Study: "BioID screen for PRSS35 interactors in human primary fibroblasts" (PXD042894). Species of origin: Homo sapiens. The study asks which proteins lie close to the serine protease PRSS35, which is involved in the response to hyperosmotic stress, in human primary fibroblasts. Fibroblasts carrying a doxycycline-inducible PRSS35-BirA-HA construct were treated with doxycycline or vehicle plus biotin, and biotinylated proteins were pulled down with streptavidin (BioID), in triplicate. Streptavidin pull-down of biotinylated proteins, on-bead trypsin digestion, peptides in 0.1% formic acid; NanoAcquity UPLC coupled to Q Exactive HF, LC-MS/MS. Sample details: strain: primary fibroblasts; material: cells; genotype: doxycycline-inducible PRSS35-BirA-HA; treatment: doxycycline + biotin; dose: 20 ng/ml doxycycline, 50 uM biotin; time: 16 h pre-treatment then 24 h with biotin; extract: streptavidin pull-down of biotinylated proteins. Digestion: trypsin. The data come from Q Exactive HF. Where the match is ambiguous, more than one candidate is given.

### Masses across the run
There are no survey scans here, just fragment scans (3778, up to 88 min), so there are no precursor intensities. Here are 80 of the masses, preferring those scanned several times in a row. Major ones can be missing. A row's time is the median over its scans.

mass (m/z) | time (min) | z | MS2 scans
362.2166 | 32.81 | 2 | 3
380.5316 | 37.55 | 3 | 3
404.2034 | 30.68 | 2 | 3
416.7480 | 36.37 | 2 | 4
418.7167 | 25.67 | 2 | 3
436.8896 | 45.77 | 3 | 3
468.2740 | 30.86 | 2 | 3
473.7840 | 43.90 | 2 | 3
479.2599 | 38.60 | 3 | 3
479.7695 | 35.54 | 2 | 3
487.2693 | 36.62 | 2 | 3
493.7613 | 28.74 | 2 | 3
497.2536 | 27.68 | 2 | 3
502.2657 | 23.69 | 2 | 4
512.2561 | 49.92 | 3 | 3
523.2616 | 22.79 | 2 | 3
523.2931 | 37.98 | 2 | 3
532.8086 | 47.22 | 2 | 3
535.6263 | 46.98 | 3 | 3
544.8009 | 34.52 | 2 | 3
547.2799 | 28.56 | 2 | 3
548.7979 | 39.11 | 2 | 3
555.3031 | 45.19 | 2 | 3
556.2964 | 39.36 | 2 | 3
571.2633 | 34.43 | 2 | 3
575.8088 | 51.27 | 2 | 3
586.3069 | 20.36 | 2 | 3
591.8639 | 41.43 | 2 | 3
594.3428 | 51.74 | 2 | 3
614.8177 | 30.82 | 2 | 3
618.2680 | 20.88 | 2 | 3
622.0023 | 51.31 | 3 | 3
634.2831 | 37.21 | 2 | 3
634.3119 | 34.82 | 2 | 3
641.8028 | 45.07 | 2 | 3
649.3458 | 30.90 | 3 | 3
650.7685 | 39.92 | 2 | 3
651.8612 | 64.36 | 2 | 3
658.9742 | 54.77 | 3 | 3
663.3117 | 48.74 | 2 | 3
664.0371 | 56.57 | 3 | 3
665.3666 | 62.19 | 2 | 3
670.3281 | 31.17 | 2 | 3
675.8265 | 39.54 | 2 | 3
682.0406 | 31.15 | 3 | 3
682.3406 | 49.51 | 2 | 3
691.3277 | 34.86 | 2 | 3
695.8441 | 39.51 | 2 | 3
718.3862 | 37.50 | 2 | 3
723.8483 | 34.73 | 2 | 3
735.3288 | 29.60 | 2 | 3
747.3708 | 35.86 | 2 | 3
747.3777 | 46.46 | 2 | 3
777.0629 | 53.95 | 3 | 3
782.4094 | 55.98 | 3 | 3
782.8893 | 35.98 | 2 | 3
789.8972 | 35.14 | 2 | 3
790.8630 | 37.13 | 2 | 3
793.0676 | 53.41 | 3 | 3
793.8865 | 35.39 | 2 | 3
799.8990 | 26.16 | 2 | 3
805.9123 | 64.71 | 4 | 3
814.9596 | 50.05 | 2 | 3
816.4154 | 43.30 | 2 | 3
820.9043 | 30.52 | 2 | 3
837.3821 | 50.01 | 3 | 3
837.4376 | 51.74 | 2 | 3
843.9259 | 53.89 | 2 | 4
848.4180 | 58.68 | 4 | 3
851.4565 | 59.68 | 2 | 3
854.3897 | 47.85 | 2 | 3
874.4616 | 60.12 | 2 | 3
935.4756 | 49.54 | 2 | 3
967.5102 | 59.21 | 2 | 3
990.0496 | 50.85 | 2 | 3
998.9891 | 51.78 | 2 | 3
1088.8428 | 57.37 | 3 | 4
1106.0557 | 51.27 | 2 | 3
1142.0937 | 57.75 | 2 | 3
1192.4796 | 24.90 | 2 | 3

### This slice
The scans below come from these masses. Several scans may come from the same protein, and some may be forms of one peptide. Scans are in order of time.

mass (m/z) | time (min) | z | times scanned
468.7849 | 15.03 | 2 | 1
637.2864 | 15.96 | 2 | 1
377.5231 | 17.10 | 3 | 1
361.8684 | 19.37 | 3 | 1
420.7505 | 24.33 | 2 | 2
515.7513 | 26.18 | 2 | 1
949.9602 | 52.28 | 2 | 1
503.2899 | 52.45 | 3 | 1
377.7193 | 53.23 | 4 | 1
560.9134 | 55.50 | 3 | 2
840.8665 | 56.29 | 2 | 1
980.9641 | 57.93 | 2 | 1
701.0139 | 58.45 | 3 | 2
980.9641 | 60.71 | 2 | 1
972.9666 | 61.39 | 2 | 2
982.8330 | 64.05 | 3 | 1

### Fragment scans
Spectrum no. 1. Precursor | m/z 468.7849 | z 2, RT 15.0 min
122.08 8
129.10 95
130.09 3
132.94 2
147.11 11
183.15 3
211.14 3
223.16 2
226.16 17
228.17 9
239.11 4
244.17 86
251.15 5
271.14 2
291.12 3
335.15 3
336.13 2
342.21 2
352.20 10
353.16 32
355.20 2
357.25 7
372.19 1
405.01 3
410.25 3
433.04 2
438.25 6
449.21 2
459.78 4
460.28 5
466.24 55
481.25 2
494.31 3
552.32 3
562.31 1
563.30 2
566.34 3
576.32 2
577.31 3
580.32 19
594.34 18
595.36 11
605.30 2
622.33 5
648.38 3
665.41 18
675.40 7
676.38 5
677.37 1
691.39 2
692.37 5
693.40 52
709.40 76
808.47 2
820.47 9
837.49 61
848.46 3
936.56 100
Top hit: VKNTHIPK (99%)
Fragment ions: 129.10 y1-H2O, 130.09 y1-NH3, 147.11 y1, 211.14 b2-NH3, 223.16 internal HI-CO, 226.16 y2-H2O, 228.17 b2, 239.11 internal TH, 244.17 y2, 251.15 internal HI, 335.15 internal NTH-H2O, 342.21 b3, 352.20 internal THI, 353.16 internal NTH, 355.20 y6++, 357.25 y3, 410.25 y7-H2O++, 459.78 precursor-H2O++, 466.24 internal NTHI, 481.25 internal KNTH, 494.31 y4, 552.32 a5, 562.31 b5-H2O, 563.30 b5-NH3, 580.32 b5, 595.36 y5, 665.41 a6, 675.40 b6-H2O, 676.38 b6-NH3, 691.39 y6-H2O, 692.37 y6-NH3, 693.40 b6, 709.40 y6, 820.47 y7-NH3, 837.49 y7, 936.56 precursor

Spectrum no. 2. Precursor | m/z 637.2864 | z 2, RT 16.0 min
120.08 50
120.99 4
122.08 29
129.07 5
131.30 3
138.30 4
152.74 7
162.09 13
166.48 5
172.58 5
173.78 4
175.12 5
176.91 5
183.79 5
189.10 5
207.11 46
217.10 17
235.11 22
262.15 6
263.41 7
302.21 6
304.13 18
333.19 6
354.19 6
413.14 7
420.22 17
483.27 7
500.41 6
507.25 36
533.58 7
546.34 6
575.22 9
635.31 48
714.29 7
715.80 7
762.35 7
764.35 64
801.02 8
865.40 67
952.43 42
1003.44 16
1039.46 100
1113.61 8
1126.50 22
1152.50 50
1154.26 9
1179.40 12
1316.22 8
Top hit: FSSSTEQSSASR (99%)
Fragment ions: 120.08 imm(F), 175.12 y1, 207.11 a2, 217.10 b2-H2O, 235.11 b2, 262.15 y2, 304.13 b3-H2O, 333.19 y3, 420.22 y4, 507.25 y5, 635.31 y6, 764.35 y7, 865.40 y8, 952.43 y9, 1039.46 y10, 1126.50 y11

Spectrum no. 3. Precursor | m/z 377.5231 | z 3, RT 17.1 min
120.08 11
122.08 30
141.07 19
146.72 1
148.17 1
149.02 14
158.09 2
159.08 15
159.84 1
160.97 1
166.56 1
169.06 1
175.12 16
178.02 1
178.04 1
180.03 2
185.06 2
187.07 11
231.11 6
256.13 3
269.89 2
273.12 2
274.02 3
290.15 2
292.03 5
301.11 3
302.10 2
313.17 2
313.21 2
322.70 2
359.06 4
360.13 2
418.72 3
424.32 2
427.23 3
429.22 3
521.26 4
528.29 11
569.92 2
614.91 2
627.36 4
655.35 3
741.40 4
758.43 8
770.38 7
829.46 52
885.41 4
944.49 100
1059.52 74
Top hit: ADDANVVRDR (99%)
Fragment ions: 158.09 y1-NH3, 159.08 a2, 169.06 b2-H2O, 175.12 y1, 187.07 b2, 273.12 y2-NH3, 290.15 y2, 301.11 internal DAN, 302.10 b3, 322.70 y5++, 429.22 y3-NH3, 521.26 y9-H2O++, 528.29 y4-NH3, 627.36 y5-NH3, 741.40 y6-NH3, 758.43 y6, 829.46 y7, 944.49 y8, 1059.52 y9

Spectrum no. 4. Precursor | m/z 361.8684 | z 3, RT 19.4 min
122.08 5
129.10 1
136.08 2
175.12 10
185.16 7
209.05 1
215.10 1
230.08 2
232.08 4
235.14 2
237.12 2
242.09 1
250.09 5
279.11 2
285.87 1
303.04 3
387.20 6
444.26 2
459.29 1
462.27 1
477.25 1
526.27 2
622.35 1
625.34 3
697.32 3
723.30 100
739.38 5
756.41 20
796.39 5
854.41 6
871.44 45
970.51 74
Top hit: IVDNVRPDR (99%)
Fragment ions: 175.12 y1, 185.16 a2, 215.10 internal VD, 230.08 internal DN, 387.20 y3, 477.25 y8-NH3++, 526.27 y4-NH3, 625.34 y5-NH3, 739.38 y6-NH3, 756.41 y6, 854.41 y7-NH3, 871.44 y7, 970.51 y8

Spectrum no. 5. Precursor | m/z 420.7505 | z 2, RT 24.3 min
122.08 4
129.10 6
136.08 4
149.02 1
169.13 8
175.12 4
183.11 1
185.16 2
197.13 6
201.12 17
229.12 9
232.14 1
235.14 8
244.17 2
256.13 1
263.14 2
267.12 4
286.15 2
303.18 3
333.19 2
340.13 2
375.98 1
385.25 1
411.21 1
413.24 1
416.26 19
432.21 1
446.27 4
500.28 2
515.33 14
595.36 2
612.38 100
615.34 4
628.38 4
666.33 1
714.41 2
Top hit: VEPVIQR (99%)
Fragment ions: 169.13 internal PV-CO, 175.12 y1, 197.13 internal PV, 201.12 a2, 229.12 b2, 286.15 y2-NH3, 303.18 y2, 416.26 y3, 515.33 y4, 595.36 y5-NH3, 612.38 y5

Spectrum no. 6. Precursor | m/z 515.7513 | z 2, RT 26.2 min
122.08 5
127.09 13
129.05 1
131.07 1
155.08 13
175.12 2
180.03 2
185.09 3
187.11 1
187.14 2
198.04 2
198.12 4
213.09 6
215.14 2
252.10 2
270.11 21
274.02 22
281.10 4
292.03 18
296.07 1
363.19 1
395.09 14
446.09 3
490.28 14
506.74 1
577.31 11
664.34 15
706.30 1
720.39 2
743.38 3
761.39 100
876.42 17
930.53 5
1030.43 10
Top hit: GPDPSSPAFR (99%)
Fragment ions: 127.09 a2, 155.08 b2, 175.12 y1, 185.09 internal PS, 213.09 internal PD, 252.10 b3-H2O, 270.11 b3, 490.28 y4, 506.74 precursor-H2O++, 577.31 y5, 664.34 y6, 743.38 y7-H2O, 761.39 y7, 876.42 y8

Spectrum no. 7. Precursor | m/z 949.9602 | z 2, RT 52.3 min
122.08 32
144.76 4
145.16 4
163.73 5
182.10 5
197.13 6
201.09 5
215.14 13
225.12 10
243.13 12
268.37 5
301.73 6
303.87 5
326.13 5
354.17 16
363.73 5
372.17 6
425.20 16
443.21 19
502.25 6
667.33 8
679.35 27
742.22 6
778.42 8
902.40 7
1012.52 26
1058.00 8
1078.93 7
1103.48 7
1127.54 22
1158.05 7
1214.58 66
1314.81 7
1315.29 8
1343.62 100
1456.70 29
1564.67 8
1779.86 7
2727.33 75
Top hit: EIEAIESDSFVQQTFR (99%)
Fragment ions: 201.09 internal EA, 215.14 a2, 225.12 b2-H2O, 243.13 b2, 354.17 b3-H2O, 372.17 b3, 425.20 b4-H2O, 443.21 b4, 667.33 b6-H2O, 679.35 y5, 778.42 y6, 1012.52 y8, 1103.48 b10-H2O, 1127.54 y9, 1214.58 y10, 1343.62 y11, 1456.70 y12

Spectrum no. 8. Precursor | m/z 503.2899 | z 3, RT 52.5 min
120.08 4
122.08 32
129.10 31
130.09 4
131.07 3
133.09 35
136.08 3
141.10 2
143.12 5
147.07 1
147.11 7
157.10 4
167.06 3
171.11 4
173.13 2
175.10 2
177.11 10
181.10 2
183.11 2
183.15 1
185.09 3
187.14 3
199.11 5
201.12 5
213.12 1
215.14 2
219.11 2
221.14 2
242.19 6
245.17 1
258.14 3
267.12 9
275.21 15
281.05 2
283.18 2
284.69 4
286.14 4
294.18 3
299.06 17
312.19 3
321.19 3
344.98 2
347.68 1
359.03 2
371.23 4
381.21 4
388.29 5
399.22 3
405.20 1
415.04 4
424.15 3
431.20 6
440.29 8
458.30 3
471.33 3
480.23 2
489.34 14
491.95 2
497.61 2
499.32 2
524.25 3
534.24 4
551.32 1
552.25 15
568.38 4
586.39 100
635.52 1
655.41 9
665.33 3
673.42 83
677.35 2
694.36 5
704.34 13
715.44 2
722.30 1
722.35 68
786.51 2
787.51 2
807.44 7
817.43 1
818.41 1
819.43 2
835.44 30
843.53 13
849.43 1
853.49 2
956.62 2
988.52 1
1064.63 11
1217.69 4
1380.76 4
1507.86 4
Top hit: KYMELGISPTIKK (99%)
Fragment ions: 129.10 y1-H2O, 130.09 y1-NH3, 136.08 imm(Y), 143.12 internal LG-CO, 147.11 y1, 157.10 internal SP-CO, 171.11 internal LG, 173.13 internal IS-CO, 181.10 internal PT-H2O, 183.11 internal IS-H2O, 185.09 internal SP, 187.14 internal TI-CO, 199.11 internal PT, 201.12 internal IS, 215.14 internal TI, 242.19 internal IK, 245.17 y4++, 258.14 internal GIS, 275.21 y2, 284.69 y5-H2O++, 286.14 internal SPT, 294.18 internal PTI-H2O, 312.19 internal PTI, 371.23 internal LGIS, 388.29 y3, 399.22 internal ISPT, 405.20 b3-H2O, 424.15 internal YME, 431.20 internal MELG, 440.29 internal PTIK, 471.33 y4-H2O, 489.34 y4, 497.61 precursor-NH3+++, 524.25 a4, 534.24 b4-H2O, 552.25 b4, 568.38 y5-H2O, 586.39 y5, 655.41 y6-H2O, 665.33 b5, 673.42 y6, 694.36 a6, 704.34 b6-H2O, 722.35 b6, 786.51 y7, 807.44 a7, 817.43 b7-H2O, 818.41 b7-NH3, 835.44 b7, 843.53 y8, 956.62 y9, 1507.86 precursor

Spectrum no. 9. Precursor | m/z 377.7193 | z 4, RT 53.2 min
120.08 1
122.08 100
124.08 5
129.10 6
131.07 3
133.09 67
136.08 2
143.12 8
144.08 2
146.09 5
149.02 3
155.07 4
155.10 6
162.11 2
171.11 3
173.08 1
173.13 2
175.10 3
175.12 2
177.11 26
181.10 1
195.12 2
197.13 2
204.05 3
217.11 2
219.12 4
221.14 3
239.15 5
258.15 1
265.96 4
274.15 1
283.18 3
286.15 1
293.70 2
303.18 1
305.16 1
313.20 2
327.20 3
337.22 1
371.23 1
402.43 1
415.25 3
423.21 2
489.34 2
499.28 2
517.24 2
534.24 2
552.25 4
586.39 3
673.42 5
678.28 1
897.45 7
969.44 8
The same neutral mass as scan 8, at another charge. The peaks in common include scan 8's b4, y4, y5 and y6.
Top hit: KYMELGISPTIKK (90%)
Fragment ions: 129.10 y1-H2O, 136.08 imm(Y), 274.15 b2-H2O, 293.70 y5++, 337.22 y6++, 423.21 b3, 489.34 y4, 534.24 b4-H2O, 552.25 b4, 586.39 y5, 673.42 y6

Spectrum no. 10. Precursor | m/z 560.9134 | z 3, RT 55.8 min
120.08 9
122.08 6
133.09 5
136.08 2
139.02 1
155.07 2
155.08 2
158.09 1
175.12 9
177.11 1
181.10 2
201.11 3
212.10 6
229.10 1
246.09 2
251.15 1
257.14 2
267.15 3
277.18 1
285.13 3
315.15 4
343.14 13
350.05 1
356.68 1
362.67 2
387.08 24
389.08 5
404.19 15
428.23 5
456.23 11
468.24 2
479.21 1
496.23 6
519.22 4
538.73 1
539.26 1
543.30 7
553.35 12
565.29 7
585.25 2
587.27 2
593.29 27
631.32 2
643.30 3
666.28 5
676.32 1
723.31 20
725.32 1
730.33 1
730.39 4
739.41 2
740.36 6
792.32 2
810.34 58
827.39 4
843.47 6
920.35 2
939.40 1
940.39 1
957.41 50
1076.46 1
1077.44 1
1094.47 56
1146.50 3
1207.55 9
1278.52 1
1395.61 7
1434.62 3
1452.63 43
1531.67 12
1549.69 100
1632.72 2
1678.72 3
Top hit: MPGGMIHFSGFDNDR (99%)
Fragment ions: 120.08 imm(F), 155.08 internal PG, 158.09 y1-NH3, 175.12 y1, 201.11 a2, 212.10 internal PGG, 229.10 b2, 246.09 internal GGM, 251.15 internal IH, 257.14 internal HF-CO, 285.13 internal HF, 315.15 a4, 343.14 b4, 362.67 b7++, 404.19 y3, 456.23 internal PGGMI, 479.21 y8++, 519.22 y4, 538.73 y9-H2O++, 587.27 b6, 593.29 internal PGGMIH, 666.28 y5, 723.31 y6, 792.32 y7-H2O, 810.34 y7, 939.40 y8-H2O, 940.39 y8-NH3, 957.41 y8, 1076.46 y9-H2O, 1077.44 y9-NH3, 1094.47 y9, 1207.55 y10, 1395.61 y12, 1434.62 y13-H2O, 1452.63 y13, 1531.67 y14-H2O, 1549.69 y14

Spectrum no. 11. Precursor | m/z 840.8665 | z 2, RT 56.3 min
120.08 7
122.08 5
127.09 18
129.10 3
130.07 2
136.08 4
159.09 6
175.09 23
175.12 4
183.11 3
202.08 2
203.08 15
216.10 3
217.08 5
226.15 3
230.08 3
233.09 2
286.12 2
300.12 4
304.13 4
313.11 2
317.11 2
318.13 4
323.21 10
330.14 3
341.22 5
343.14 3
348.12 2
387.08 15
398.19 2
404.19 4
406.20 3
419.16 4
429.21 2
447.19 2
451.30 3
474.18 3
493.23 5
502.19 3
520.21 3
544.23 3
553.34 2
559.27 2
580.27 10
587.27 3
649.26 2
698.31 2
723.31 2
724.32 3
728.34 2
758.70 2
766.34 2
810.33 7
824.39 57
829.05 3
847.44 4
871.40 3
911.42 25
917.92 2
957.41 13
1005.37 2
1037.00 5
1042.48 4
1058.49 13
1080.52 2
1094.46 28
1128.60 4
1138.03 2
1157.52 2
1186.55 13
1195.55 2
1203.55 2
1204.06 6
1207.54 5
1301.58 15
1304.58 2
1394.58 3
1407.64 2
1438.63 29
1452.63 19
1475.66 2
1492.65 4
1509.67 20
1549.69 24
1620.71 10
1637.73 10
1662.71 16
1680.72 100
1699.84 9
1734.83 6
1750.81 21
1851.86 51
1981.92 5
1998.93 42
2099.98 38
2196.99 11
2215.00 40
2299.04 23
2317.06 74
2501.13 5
Same neutral mass as scan 10, in a different charge state and at about the same time. Shared peaks include that scan's y3, y6, y7, y8, y9, y10, y13 and y14.
Top hit: MPGGMIHFSGFDNDR (90%)
Fragment ions: 120.08 imm(F), 175.12 y1, 286.12 b3, 343.14 b4, 404.19 y3, 474.18 b5, 559.27 a6, 587.27 b6, 649.26 y5-NH3, 698.31 y12++, 723.31 y6, 724.32 b7, 766.34 y14-H2O++, 810.33 y7, 871.40 b8, 957.41 y8, 1094.46 y9, 1207.54 y10, 1452.63 y13, 1549.69 y14, 1680.72 precursor

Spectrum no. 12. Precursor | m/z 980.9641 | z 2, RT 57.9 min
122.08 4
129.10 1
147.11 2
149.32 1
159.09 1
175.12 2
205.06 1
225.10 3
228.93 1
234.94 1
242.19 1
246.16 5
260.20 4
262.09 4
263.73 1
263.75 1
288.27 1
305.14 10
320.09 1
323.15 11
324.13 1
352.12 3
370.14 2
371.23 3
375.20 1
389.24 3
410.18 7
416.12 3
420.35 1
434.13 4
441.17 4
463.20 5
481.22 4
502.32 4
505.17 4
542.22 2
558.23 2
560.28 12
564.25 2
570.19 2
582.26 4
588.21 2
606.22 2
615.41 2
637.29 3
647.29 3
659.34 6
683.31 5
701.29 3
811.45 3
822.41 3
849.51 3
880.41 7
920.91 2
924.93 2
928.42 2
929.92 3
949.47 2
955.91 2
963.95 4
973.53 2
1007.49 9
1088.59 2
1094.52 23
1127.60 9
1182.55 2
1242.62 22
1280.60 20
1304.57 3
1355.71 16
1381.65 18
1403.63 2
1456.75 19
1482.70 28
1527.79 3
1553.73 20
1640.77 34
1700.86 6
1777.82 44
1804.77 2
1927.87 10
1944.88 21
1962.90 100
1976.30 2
Top hit: GGM[+15.9949]GDATLDYDYALLELK (99%)
Fragment ions: 129.10 y1-H2O, 147.11 y1, 242.19 y2-H2O, 260.20 y2, 262.09 b3, 370.14 b5-CH4SO, 371.23 y3-H2O, 389.24 y3, 416.12 b5-H2O, 434.13 b5, 441.17 b6-CH4SO, 502.32 y4, 505.17 b6, 542.22 b7-CH4SO, 588.21 b7-H2O, 606.22 b7, 615.41 y5, 701.29 b8-H2O, 849.51 y7, 1127.60 y9, 1242.62 y10, 1355.71 y11, 1456.75 y12, 1527.79 y13
Probable second peptide in the scan: NAHSATTWSGQYVGGAEAR [z=2] - 175.12 y1, 246.16 y2, 323.15 b3, 375.20 y3, 410.18 b4, 481.22 b5, 560.28 y6, 582.26 b6, 659.34 y7, 683.31 b7, 822.41 y8, 1007.49 y10, 1094.52 y11, 1280.60 y12, 1304.57 b12, 1381.65 y13, 1403.63 b13, 1482.70 y14, 1553.73 y15, 1640.77 y16, 1777.82 y17

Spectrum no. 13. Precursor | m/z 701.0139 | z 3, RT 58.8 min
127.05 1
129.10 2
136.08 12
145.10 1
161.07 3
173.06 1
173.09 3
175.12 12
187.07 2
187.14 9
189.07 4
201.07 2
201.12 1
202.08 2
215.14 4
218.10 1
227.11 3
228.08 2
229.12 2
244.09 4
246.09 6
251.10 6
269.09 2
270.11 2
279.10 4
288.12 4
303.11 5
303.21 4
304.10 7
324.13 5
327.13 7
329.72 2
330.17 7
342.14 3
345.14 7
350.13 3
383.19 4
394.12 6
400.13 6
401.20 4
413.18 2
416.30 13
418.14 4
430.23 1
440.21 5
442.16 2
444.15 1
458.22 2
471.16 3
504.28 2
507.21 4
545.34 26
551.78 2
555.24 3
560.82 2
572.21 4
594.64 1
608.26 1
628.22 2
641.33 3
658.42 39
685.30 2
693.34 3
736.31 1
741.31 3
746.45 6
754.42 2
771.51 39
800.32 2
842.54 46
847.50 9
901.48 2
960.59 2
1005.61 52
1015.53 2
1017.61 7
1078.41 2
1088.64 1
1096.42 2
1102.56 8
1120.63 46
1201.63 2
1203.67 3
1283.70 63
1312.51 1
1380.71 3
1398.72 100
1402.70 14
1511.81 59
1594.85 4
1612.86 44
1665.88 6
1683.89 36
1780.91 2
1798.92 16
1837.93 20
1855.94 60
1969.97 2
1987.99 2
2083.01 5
Top hit: GGMGDATLDYDYALLELKR (99%)
Fragment ions: 136.08 imm(Y), 145.10 internal AT-CO, 161.07 internal GM-CO, 173.06 internal GD, 173.09 internal AT, 175.12 y1, 187.07 internal DA, 187.14 internal TL-CO, 189.07 internal GM, 201.12 internal LD-CO, 215.14 internal TL, 218.10 a3, 228.08 b3-H2O, 229.12 internal LD, 244.09 internal GDA, 246.09 b3, 251.10 internal DY-CO, 270.11 internal DAT-H2O, 279.10 internal DY, 288.12 internal DAT, 303.11 b4, 303.21 y2, 304.10 internal MGD, 329.72 y5++, 330.17 internal TLD, 345.14 internal GDAT, 350.13 internal DYA, 394.12 internal DYD, 400.13 b5-H2O, 401.20 internal DATL, 416.30 y3, 418.14 b5, 442.16 internal YDY, 471.16 b6-H2O, 507.21 internal LDYD, 545.34 y4, 560.82 y9++, 572.21 b7-H2O, 658.42 y5, 685.30 b8-H2O, 771.51 y6, 800.32 b9-H2O, 842.54 y7, 1005.61 y8, 1078.41 b11-H2O, 1096.42 b11, 1120.63 y9, 1283.70 y10, 1312.51 b13-H2O, 1380.71 y11-H2O, 1398.72 y11, 1511.81 y12, 1594.85 y13-H2O, 1612.86 y13, 1665.88 y14-H2O, 1683.89 y14, 1780.91 y15-H2O, 1798.92 y15, 1837.93 y16-H2O, 1855.94 y16, 1969.97 y17-NH3

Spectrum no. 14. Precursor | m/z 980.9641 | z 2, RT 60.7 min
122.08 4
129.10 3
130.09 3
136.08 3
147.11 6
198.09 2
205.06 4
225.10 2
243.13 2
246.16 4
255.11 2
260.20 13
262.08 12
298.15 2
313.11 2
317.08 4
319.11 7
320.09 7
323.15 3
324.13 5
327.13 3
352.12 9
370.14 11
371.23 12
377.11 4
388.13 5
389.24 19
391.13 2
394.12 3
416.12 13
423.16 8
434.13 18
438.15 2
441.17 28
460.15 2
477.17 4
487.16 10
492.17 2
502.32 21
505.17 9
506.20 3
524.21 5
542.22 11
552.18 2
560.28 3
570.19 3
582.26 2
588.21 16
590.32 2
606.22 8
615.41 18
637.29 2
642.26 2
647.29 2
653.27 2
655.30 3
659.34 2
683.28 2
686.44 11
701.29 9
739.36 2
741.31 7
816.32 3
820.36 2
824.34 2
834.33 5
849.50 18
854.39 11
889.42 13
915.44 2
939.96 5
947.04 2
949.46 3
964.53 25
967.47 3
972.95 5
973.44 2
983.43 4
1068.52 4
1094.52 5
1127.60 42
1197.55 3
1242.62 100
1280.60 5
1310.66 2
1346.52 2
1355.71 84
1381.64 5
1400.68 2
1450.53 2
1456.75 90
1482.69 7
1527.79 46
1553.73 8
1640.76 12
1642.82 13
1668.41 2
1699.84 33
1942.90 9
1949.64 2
The same precursor as scan 12, but 3 min later. Recurring here: scan 12's y4, y5, y7, y9, y10, y11, y12 and y13.
Top hit: GGM[+15.9949]GDATLDYDYALLELK (99%)
Fragment ions: 129.10 y1-H2O, 130.09 y1-NH3, 136.08 imm(Y), 147.11 y1, 198.09 b3-CH4SO, 205.06 internal GM[+15.9949], 243.13 internal LE, 255.11 b4-CH4SO, 260.20 y2, 262.08 b3, 319.11 b4, 320.09 internal M[+15.9949]GD, 370.14 b5-CH4SO, 371.23 y3-H2O, 377.11 internal GM[+15.9949]GD, 389.24 y3, 391.13 internal M[+15.9949]GDA, 394.12 internal DYD, 416.12 b5-H2O, 434.13 b5, 441.17 b6-CH4SO, 477.17 a6, 487.16 b6-H2O, 502.32 y4, 505.17 b6, 542.22 b7-CH4SO, 588.21 b7-H2O, 606.22 b7, 615.41 y5, 655.30 b8-CH4SO, 686.44 y6, 701.29 b8-H2O, 816.32 b9-H2O, 834.33 b9, 849.50 y7, 964.53 y8, 1127.60 y9, 1242.62 y10, 1346.52 b13, 1355.71 y11, 1456.75 y12, 1527.79 y13, 1642.82 y14, 1699.84 y15

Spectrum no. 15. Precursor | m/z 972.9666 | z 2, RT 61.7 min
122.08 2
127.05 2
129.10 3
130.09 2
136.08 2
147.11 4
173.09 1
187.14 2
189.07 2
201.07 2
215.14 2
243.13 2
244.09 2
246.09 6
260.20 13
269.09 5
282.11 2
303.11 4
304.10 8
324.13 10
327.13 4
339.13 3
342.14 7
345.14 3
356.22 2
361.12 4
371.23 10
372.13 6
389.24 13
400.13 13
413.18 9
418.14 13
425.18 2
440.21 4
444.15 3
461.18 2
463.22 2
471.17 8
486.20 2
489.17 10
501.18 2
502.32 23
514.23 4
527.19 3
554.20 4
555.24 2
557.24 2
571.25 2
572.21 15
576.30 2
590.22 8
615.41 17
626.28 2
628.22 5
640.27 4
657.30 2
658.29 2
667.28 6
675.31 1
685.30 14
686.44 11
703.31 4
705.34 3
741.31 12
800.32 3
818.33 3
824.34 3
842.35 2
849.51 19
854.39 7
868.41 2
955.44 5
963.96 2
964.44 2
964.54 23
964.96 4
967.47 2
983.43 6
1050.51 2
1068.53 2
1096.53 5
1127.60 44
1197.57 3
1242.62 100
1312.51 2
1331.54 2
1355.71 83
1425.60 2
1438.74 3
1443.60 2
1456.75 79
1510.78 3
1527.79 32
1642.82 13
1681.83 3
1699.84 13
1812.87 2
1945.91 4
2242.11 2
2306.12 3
Compared with scan 12, the neutral mass is about 16.00 Da lighter. Shared peaks include scan 12's y4, y5, y7, y9, y10, y11, y12 and y13. Shifted by that mass: scan 12's b3 to 246.09, b5 to 418.14, b6 to 489.17, b7 to 590.22.
Top hit: GGMGDATLDYDYALLELK (99%)
Fragment ions: 129.10 y1-H2O, 130.09 y1-NH3, 136.08 imm(Y), 147.11 y1, 173.09 internal AT, 187.14 internal TL-CO, 189.07 internal GM, 215.14 internal TL, 243.13 internal LE, 244.09 internal GDA, 246.09 b3, 260.20 y2, 303.11 b4, 304.10 internal MGD, 345.14 internal GDAT, 356.22 internal LLE, 361.12 internal GMGD, 371.23 y3-H2O, 389.24 y3, 400.13 b5-H2O, 418.14 b5, 461.18 a6, 463.22 internal DYAL, 471.17 b6-H2O, 489.17 b6, 502.32 y4, 572.21 b7-H2O, 590.22 b7, 615.41 y5, 675.31 a8, 685.30 b8-H2O, 686.44 y6, 703.31 b8, 800.32 b9-H2O, 818.33 b9, 849.51 y7, 963.96 precursor-H2O++, 964.44 precursor-NH3++, 964.54 y8, 1127.60 y9, 1242.62 y10, 1312.51 b13-H2O, 1355.71 y11, 1425.60 b14-H2O, 1438.74 y12-H2O, 1443.60 b14, 1456.75 y12, 1527.79 y13, 1642.82 y14, 1681.83 y15-H2O, 1699.84 y15, 1812.87 y16-H2O

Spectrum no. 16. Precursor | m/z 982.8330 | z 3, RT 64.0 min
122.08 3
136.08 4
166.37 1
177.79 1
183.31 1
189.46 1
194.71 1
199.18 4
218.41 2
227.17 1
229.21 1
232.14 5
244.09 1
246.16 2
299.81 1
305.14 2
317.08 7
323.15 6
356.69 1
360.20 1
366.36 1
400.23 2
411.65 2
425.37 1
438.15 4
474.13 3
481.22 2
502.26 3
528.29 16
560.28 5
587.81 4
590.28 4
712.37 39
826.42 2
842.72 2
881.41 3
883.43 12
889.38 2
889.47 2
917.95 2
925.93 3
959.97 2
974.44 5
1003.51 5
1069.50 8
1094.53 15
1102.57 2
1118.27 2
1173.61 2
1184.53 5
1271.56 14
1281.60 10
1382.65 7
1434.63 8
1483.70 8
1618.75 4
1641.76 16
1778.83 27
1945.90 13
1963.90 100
Top hit: LIPDTLYSVNLVALYSDGEGNPSPAQGR (90%)
Fragment ions: 136.08 imm(Y), 199.18 a2, 227.17 b2, 232.14 y2, 244.09 internal GEG, 356.69 y7++, 360.20 y3, 528.29 y5, 590.28 internal PDTLY, 712.37 y7, 826.42 y8, 883.43 y9, 1069.50 y11, 1184.53 y12, 1271.56 y13, 1434.63 y14, 1618.75 y16
Probable second peptide in the scan: NAHSATTWSGQYVGGAEAR [z=2] - 246.16 y2, 323.15 b3, 481.22 b5, 560.28 y6, 1094.53 y11

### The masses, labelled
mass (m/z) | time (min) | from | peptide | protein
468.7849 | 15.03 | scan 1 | VKNTHIPK | PRSS35
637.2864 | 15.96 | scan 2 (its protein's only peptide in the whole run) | FSSSTEQSSASR | DVL3 (or a close relative) (rests on one peptide)
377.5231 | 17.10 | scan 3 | ADDANVVRDR | COL1A1
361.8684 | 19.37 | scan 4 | IVDNVRPDR | DDX46
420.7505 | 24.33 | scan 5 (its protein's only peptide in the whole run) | VEPVIQR | MOXD1 (rests on one peptide)
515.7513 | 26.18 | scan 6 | GPDPSSPAFR | THBS1
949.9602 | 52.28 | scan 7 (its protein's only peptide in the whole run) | EIEAIESDSFVQQTFR | RSRC1 (rests on one peptide)
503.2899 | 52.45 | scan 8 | KYMELGISPTIKK | PRSS35
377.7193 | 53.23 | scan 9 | KYMELGISPTIKK | PRSS35
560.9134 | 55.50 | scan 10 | MPGGMIHFSGFDNDR | PRSS35
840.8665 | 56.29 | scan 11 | MPGGMIHFSGFDNDR | PRSS35
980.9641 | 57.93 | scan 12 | GGM[+15.9949]GDATLDYDYALLELK | PRSS35
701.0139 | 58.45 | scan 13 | GGMGDATLDYDYALLELKR | PRSS35
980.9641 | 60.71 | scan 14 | GGM[+15.9949]GDATLDYDYALLELK | PRSS35
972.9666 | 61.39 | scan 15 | GGMGDATLDYDYALLELK | PRSS35
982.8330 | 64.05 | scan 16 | LIPDTLYSVNLVALYSDGEGNPSPAQGR | COL12A1

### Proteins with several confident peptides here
- Scans 1, 8, 9, 10, 11, 12, 13, 14 and 15: 5 peptides of Inactive serine protease 35 (PRSS35, Q8N3Z0). These scans cover residues 254-261, 266-284 and 289-316 of its 413 residues.